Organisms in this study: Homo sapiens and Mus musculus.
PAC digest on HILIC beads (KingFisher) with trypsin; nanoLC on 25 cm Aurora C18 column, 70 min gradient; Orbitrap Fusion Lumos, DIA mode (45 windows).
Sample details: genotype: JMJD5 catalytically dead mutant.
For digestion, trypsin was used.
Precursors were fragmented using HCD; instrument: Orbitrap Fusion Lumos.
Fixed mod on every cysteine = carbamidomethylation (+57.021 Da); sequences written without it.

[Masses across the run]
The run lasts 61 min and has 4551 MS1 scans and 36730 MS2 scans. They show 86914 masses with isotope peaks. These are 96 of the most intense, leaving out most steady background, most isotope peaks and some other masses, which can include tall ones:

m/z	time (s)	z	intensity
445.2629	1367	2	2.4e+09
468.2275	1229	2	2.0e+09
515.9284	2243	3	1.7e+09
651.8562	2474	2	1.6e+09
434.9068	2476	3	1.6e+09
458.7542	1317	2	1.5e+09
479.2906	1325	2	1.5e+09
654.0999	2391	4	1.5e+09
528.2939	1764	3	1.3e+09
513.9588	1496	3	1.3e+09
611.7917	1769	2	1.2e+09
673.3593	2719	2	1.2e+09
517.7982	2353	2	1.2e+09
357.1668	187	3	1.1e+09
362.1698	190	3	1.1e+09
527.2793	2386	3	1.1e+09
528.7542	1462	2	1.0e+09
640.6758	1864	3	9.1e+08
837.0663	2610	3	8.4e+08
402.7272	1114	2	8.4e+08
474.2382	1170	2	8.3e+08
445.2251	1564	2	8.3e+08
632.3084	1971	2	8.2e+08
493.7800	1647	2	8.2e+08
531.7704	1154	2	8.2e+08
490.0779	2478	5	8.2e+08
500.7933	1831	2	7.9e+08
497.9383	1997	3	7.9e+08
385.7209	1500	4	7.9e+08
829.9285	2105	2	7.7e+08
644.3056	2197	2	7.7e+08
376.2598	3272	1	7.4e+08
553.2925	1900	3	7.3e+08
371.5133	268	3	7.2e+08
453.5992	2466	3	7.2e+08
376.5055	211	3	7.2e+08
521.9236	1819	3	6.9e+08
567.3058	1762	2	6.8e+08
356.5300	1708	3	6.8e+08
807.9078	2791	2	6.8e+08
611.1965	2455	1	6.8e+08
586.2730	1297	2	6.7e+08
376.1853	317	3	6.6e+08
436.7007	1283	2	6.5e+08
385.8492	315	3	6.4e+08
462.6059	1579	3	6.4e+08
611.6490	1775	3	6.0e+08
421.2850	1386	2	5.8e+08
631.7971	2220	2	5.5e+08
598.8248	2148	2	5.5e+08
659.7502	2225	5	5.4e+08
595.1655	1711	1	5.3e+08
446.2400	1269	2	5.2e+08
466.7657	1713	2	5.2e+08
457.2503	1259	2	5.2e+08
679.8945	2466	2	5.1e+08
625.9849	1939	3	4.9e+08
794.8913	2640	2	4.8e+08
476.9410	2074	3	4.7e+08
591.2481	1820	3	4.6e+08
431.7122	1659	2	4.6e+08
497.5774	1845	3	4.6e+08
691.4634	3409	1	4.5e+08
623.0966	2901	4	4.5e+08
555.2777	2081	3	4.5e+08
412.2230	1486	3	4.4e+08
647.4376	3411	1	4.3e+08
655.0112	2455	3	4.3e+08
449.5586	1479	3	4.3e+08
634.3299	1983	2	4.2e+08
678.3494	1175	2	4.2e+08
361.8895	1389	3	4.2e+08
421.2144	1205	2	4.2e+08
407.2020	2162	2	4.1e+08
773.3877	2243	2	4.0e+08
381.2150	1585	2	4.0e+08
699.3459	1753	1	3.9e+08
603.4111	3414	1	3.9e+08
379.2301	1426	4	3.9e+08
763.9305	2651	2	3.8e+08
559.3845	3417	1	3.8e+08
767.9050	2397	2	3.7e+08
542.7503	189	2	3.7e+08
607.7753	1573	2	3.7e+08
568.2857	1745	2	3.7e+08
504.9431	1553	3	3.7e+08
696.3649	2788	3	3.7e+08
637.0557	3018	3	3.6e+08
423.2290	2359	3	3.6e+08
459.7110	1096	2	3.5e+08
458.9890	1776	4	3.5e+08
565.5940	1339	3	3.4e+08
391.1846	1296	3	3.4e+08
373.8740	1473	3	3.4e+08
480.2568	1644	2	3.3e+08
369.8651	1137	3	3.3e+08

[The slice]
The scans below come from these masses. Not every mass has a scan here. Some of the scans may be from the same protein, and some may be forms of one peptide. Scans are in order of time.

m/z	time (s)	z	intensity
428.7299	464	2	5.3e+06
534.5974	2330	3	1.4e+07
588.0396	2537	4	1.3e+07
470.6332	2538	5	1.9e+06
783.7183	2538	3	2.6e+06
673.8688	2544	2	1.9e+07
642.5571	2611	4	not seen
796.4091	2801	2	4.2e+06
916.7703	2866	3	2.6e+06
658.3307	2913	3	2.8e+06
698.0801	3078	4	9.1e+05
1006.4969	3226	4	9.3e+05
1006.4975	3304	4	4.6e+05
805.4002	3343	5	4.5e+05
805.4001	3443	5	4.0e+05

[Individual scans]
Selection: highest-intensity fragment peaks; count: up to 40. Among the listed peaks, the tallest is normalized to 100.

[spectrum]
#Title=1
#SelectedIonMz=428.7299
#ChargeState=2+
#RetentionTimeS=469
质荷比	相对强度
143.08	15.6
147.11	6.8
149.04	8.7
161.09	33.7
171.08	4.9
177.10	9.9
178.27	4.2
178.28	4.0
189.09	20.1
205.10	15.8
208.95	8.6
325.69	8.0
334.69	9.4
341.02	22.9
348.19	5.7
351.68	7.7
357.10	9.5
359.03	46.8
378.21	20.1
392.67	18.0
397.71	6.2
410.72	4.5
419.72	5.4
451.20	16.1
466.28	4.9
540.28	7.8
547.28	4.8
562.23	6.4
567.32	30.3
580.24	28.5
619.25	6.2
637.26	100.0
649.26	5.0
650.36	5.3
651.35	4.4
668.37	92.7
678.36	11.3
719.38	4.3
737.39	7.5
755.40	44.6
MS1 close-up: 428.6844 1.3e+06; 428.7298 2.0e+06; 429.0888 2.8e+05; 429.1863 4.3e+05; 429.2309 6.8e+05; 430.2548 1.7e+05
Best candidate: TSTTRYK
Confidence in the match: 99%
Fragment assignments:
- 147.11: y1
- 466.28: y3
- 567.32: y4
- 668.37: y5
- 334.69: y5^2
- 755.40: y6
- 378.21: y6^2
- 189.09: b2
- 547.28: b5
- 650.36: y5-H2O
- 651.35: y5-NH3
- 325.69: y5-H2O^2
- 737.39: y6-H2O
- 171.08: b2-H2O
- 161.09: a2
- 419.72: prec-H2O^2

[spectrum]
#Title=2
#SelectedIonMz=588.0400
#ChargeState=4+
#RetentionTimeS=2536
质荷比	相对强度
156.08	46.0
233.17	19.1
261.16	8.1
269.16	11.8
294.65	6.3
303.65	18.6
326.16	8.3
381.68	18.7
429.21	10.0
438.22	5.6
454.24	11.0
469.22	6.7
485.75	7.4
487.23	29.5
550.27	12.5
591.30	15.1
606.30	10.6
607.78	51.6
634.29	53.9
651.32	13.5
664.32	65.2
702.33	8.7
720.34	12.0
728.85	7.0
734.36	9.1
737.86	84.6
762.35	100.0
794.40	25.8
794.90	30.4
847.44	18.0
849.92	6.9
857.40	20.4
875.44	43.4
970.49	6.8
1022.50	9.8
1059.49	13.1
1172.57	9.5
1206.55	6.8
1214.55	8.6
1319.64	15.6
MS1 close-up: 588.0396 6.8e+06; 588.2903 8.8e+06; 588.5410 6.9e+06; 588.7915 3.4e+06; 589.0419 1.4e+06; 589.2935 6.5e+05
Best candidate: NRESFQIFLDELHEHGQLH
Confidence in the match: 99%
Fragment assignments:
- 156.08: y1
- 269.16: y2
- 454.24: y4
- 591.30: y5
- 720.34: y6
- 857.40: y7
- 429.21: y7^2
- 970.49: y8
- 485.75: y8^2
- 550.27: y9^2
- 1214.55: y10
- 607.78: y10^2
- 664.32: y11^2
- 737.86: y12^2
- 794.40: y13^2
- 487.23: b4
- 634.29: b5
- 762.35: b6
- 381.68: b6^2
- 875.44: b7
- 438.22: b7^2
- 1022.50: b8
- 702.33: y6-H2O
- 728.85: y12-H2O^2
- 849.92: y14-NH3^2
- 469.22: b4-H2O
- 606.30: a5
- 734.36: a6
- 847.44: a7
- 233.17: int IF-CO
- 261.16: int IF
- 794.90: y13^2+i

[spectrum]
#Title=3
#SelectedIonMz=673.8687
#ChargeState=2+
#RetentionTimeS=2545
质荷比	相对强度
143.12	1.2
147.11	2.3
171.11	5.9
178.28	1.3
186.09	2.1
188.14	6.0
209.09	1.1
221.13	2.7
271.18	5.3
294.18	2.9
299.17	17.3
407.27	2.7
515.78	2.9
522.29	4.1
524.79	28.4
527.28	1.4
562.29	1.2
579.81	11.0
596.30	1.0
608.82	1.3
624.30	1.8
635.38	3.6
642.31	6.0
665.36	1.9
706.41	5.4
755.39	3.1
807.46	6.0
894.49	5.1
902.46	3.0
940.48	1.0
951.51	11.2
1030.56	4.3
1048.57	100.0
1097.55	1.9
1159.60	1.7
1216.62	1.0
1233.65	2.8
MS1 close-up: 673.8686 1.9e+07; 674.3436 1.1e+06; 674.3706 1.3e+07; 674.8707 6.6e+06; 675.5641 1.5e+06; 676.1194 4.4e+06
Best candidate: LGQPGSTALDLFK
Confidence in the match: 99%
Fragment assignments:
- 147.11: y1
- 294.18: y2
- 407.27: y3
- 522.29: y4
- 635.38: y5
- 706.41: y6
- 807.46: y7
- 894.49: y8
- 951.51: y9
- 1048.57: y10
- 524.79: y10^2
- 1233.65: y12
- 171.11: b2
- 299.17: b3
- 940.48: b10
- 1030.56: y10-H2O
- 515.78: y10-H2O^2
- 1159.60: y11-NH3
- 579.81: y11-H2O^2
- 1216.62: y12-NH3
- 608.82: y12-NH3^2
- 624.30: b7-NH3
- 143.12: a2
- 271.18: a3
- 665.36: prec-NH3^2
- 186.09: int GQ
- 527.28: int PGSTAL

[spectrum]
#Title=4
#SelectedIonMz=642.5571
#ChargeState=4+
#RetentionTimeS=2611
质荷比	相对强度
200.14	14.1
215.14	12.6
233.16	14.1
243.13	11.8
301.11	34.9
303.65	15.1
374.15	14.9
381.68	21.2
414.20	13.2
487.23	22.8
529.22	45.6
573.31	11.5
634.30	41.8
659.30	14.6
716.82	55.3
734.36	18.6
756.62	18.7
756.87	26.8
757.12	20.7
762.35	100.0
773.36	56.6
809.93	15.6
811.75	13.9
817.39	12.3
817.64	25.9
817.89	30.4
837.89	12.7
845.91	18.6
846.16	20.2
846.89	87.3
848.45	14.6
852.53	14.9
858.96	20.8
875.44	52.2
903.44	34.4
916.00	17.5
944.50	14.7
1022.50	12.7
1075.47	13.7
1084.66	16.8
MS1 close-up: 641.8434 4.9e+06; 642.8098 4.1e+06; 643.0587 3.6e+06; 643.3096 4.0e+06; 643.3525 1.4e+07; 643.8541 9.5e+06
Against scan 2, this peptide measures about 218.07 Da heavier. Recurring here: that scan's b4, b5, b6, b6^2, b7 and b8. Shifted by that mass, divided by the ion's charge: scan 2's y1 to 374.15 (y3 here), y7 to 1075.47 (y9 here), y9^2 to 659.30 (y11^2 here), y10^2 to 716.82 (y12^2 here), y11^2 to 773.36 (y13^2 here).
Best candidate: NRESFQIFLDELHEHGQLHSM
Confidence in the match: 90%
Fragment assignments:
- 374.15: y3
- 1075.47: y9
- 659.30: y11^2
- 716.82: y12^2
- 773.36: y13^2
- 846.89: y14^2
- 903.44: y15^2
- 487.23: b4
- 634.30: b5
- 762.35: b6
- 381.68: b6^2
- 875.44: b7
- 1022.50: b8
- 837.89: y14-H2O^2
- 215.14: int EL-CO
- 243.13: int EL

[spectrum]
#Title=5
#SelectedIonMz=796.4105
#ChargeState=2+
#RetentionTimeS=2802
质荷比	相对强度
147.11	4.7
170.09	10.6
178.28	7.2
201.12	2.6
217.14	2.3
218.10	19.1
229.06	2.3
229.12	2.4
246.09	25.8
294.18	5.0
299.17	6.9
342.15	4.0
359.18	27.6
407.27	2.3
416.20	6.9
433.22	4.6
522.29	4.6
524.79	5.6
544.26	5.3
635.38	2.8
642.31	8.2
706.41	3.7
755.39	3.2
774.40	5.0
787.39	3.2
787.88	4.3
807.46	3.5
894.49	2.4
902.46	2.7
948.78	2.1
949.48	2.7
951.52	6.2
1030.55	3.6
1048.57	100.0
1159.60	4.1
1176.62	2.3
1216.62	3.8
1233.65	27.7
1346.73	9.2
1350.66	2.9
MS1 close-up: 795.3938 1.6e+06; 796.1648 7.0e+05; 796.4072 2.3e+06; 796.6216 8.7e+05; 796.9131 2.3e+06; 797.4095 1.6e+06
Against scan 3, the neutral mass is about 245.08 Da heavier. Recurring here: scan 3's y5, y6, y7, y8, y9, y10, y10^2 and y12. Moved by the same mass: that scan's b2 to 416.20 (b4 here), b3 to 544.26 (b5 here).
Best candidate: NMLGQPGSTALDLFK
Confidence in the match: 99%
Fragment assignments:
- 147.11: y1
- 294.18: y2
- 407.27: y3
- 522.29: y4
- 635.38: y5
- 706.41: y6
- 807.46: y7
- 894.49: y8
- 951.52: y9
- 1048.57: y10
- 524.79: y10^2
- 1176.62: y11
- 1233.65: y12
- 1346.73: y13
- 246.09: b2
- 359.18: b3
- 416.20: b4
- 544.26: b5
- 1030.55: y10-H2O
- 1159.60: y11-NH3
- 1216.62: y12-NH3
- 229.06: b2-NH3
- 342.15: b3-NH3
- 218.10: a2
- 201.12: int LD-CO
- 229.12: int LD
- 299.17: int LGQ

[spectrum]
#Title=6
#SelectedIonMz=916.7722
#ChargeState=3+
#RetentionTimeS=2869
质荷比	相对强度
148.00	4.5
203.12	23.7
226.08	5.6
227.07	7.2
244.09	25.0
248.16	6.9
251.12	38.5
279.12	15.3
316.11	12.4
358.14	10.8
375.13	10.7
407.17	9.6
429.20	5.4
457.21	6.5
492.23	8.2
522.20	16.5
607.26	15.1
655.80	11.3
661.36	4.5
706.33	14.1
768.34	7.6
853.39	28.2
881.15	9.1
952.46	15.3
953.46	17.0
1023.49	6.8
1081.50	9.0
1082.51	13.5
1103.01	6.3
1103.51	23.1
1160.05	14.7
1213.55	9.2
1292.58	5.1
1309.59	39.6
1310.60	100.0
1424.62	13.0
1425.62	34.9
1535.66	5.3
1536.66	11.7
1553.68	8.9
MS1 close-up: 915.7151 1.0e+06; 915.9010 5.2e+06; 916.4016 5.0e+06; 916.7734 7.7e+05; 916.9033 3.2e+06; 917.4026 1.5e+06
Best candidate: EDALICFEEHIRALEKEEEEEK as its M+2 isotope
Confidence in the match: 60%
Fragment assignments:
- 1103.01: y17^2
- 316.11: b3
- 429.20: b4
- 227.07: b2-H2O
- 1103.51: y17^2+i

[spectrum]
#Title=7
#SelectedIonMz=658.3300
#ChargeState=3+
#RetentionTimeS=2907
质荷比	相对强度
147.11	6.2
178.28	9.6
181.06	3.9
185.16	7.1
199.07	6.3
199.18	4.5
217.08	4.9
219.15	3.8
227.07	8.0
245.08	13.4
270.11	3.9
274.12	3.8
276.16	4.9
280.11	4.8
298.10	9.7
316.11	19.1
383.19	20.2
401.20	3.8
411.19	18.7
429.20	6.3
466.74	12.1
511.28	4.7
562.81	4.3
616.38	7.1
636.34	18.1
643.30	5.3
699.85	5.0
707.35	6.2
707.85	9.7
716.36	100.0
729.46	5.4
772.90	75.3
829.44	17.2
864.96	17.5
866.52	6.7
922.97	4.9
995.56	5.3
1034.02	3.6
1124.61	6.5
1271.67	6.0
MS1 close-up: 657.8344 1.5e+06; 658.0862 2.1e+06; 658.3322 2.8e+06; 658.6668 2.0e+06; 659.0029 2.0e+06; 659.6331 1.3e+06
Best candidate: EDALICFEEHIRALEK
Confidence in the match: 99%
Fragment assignments:
- 147.11: y1
- 276.16: y2
- 616.38: y5
- 729.46: y6
- 866.52: y7
- 995.56: y8
- 1124.61: y9
- 562.81: y9^2
- 1271.67: y10
- 636.34: y10^2
- 716.36: y11^2
- 772.90: y12^2
- 829.44: y13^2
- 864.96: y14^2
- 245.08: b2
- 316.11: b3
- 429.20: b4
- 707.35: y11-H2O^2
- 707.85: y11-NH3^2
- 227.07: b2-H2O
- 298.10: b3-H2O
- 411.19: b4-H2O
- 217.08: a2
- 401.20: a4
- 274.12: int IC

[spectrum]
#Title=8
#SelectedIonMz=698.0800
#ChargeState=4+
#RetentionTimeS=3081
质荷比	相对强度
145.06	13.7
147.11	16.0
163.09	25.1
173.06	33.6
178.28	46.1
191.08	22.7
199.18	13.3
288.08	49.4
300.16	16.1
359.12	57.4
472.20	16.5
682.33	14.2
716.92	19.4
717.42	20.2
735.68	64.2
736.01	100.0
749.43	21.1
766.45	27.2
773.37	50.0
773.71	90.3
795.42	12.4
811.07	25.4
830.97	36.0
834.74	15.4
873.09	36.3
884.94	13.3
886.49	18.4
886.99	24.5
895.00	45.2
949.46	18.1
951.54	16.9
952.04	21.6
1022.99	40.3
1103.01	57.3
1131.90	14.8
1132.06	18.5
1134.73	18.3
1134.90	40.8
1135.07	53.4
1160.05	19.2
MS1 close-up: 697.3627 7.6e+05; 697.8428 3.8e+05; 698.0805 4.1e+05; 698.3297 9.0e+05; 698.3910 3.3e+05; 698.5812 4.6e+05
Best candidate: [Carbamyl]-EDALICFEEHIRALEKEEEEEK
Confidence in the match: 40%
Fragment assignments:
- 147.11: y1
- 884.94: y14^2
- 949.46: y15^2
- 1022.99: y16^2
- 682.33: y16^3
- 1103.01: y17^2
- 735.68: y17^3
- 773.37: y18^3
- 811.07: y19^3
- 834.74: y20^3
- 873.09: y21^3
- 173.06: b1
- 288.08: b2
- 359.12: b3
- 472.20: b4
- 145.06: a1
- 300.16: int DAL
- 736.01: y17^3+i
- 773.71: y18^3+i

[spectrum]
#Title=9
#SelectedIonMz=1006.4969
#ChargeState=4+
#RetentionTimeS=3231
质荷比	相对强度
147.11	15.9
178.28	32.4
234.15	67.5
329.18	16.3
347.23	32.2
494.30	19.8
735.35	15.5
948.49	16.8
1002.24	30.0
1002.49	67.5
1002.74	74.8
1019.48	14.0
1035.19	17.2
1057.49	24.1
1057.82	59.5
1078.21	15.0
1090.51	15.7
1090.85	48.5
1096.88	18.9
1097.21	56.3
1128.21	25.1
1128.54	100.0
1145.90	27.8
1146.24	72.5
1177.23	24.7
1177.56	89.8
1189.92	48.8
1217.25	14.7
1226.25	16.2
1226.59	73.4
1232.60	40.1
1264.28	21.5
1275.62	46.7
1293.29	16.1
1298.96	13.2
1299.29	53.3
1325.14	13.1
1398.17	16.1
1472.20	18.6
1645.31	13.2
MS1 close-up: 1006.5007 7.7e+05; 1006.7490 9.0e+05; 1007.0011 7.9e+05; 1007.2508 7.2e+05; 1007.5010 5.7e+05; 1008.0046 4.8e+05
Best candidate: KAEQMFGEMEVWNAISERDRLEIYEDVLFFLSK
Confidence in the match: 90%
Fragment assignments:
- 147.11: y1
- 234.15: y2
- 347.23: y3
- 494.30: y4
- 1096.88: y27^3
- 1145.90: y28^3
- 1298.96: y32^3
- 329.18: b3
- 735.35: b6
- 1057.49: b26^3
- 1090.51: b27^3
- 1128.21: b28^3
- 1177.23: b29^3
- 1226.25: b30^3
- 1002.24: prec-NH3^4
- 1002.49: prec-NH3^4+i
- 1002.74: prec-NH3^4+2i
- 1057.82: b26^3+i
- 1090.85: b27^3+i
- 1097.21: y27^3+i
- 1146.24: y28^3+i
- 1177.56: b29^3+i
- 1299.29: y32^3+i

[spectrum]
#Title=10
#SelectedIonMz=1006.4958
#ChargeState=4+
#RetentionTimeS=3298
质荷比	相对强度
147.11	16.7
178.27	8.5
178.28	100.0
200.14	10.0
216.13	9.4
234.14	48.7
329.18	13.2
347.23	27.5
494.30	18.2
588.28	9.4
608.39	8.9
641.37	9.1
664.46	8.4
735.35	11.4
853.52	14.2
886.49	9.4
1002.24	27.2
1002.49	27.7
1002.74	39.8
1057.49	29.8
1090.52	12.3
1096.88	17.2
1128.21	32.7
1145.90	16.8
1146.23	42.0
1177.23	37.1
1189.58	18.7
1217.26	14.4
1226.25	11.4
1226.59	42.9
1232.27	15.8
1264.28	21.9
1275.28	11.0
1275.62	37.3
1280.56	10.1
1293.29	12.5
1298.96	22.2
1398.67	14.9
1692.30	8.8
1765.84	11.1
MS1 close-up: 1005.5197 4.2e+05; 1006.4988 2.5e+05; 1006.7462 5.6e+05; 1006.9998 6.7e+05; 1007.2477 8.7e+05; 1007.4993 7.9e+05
The same precursor as scan 9. Recurring here: that scan's b30^3, y1, y2, y3, y4, y27^3, y28^3 and y32^3.
Best candidate: KAEQMFGEMEVWNAISERDRLEIYEDVLFFLSK
Confidence in the match: 90%
Fragment assignments:
- 147.11: y1
- 234.14: y2
- 347.23: y3
- 494.30: y4
- 641.37: y5
- 853.52: y7
- 886.49: y14^2
- 1096.88: y27^3
- 1145.90: y28^3
- 1189.58: y29^3
- 1232.27: y30^3
- 1275.28: y31^3
- 1298.96: y32^3
- 200.14: b2
- 329.18: b3
- 588.28: b5
- 735.35: b6
- 1280.56: b11
- 1057.49: b26^3
- 1090.52: b27^3
- 1128.21: b28^3
- 1177.23: b29^3
- 1226.25: b30^3
- 216.13: y2-H2O
- 1002.24: prec-NH3^4
- 1002.49: prec-NH3^4+i
- 1002.74: prec-NH3^4+2i
- 1146.23: y28^3+i
- 1226.59: b30^3+i
- 1275.62: y31^3+i

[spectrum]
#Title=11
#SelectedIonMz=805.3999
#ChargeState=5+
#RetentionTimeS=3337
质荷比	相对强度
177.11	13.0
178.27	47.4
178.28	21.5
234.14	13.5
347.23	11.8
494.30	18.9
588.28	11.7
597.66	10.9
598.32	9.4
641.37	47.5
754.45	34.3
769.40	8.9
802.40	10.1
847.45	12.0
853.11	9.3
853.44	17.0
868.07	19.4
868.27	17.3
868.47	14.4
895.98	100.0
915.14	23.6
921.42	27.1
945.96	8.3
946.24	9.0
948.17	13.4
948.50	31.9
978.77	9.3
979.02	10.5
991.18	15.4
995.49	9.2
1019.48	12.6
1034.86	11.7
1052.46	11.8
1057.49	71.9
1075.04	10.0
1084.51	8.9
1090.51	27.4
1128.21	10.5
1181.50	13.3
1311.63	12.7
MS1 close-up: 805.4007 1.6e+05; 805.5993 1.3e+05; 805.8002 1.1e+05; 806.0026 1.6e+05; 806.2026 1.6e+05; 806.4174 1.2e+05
Same neutral mass as scan 9, at another charge, but 2 min later. Recurring here: that scan's b26^3, b27^3, b28^3, y2, y3 and y4.
Best candidate: KAEQMFGEMEVWNAISERDRLEIYEDVLFFLSK
Confidence in the match: 90%
Fragment assignments:
- 234.14: y2
- 347.23: y3
- 494.30: y4
- 641.37: y5
- 754.45: y6
- 853.11: y21^3
- 915.14: y22^3
- 948.17: y23^3
- 991.18: y24^3
- 1034.86: y25^3
- 588.28: b5
- 921.42: b8
- 1181.50: b10
- 1057.49: b26^3
- 1090.51: b27^3
- 1128.21: b28^3
- 948.50: y23^3+i

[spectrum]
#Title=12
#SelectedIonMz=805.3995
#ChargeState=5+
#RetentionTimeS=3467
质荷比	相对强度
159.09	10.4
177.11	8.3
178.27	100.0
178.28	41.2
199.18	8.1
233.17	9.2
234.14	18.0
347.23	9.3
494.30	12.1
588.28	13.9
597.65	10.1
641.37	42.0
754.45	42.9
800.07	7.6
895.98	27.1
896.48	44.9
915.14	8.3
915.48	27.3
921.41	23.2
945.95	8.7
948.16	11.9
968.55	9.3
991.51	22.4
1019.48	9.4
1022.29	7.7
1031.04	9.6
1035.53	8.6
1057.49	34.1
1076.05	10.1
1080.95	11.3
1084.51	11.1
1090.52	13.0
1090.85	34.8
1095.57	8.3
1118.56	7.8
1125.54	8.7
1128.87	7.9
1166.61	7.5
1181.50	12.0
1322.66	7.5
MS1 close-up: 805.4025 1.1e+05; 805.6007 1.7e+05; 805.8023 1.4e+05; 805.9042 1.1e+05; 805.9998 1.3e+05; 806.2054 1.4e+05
The same precursor as scan 11, but 2 min later. Recurring here: scan 11's b27^3, y2, y3, y4, y5, y6, y22^3 and y23^3.
Best candidate: KAEQMFGEMEVWNAISERDRLEIYEDVLFFLSK
Confidence in the match: 90%
Fragment assignments:
- 234.14: y2
- 347.23: y3
- 494.30: y4
- 641.37: y5
- 754.45: y6
- 968.55: y8
- 915.14: y22^3
- 948.16: y23^3
- 588.28: b5
- 921.41: b8
- 1181.50: b10
- 1057.49: b26^3
- 1090.52: b27^3
- 159.09: immonium W
- 1090.85: b27^3+i

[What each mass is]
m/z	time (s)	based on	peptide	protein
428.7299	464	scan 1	TSTTRYK	PRPF40A
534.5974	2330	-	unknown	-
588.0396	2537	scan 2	NRESFQIFLDELHEHGQLH	PRPF40A
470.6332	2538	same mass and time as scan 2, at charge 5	NRESFQIFLDELHEHGQLH	PRPF40A
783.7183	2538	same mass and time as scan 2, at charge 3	NRESFQIFLDELHEHGQLH	PRPF40A
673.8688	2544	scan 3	LGQPGSTALDLFK	PRPF40A
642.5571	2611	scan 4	NRESFQIFLDELHEHGQLHSM	PRPF40A
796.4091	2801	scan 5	NMLGQPGSTALDLFK	PRPF40A
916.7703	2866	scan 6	EDALICFEEHIRALEKEEEEEK as its M+2 isotope (uncertain)	PRPF40A, if the peptide is right
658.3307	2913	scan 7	EDALICFEEHIRALEK	PRPF40A
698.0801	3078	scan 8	[Carbamyl]-EDALICFEEHIRALEKEEEEEK (only a guess)	PRPF40A, if the peptide is right
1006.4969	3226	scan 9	KAEQMFGEMEVWNAISERDRLEIYEDVLFFLSK	PRPF40A
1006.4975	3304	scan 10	KAEQMFGEMEVWNAISERDRLEIYEDVLFFLSK	PRPF40A
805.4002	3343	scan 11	KAEQMFGEMEVWNAISERDRLEIYEDVLFFLSK	PRPF40A
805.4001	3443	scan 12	KAEQMFGEMEVWNAISERDRLEIYEDVLFFLSK	PRPF40A

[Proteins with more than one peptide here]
- Scans 1, 2, 3, 4, 5, 7, 9, 10, 11 and 12: 7 peptides of Pre-mRNA-processing factor 40 homolog A (PRPF40A, O75400). These scans cover residues 478-517, 575-590, 610-630 and 648-662 of its 957 residues. Scans 6 and 8 may belong here too.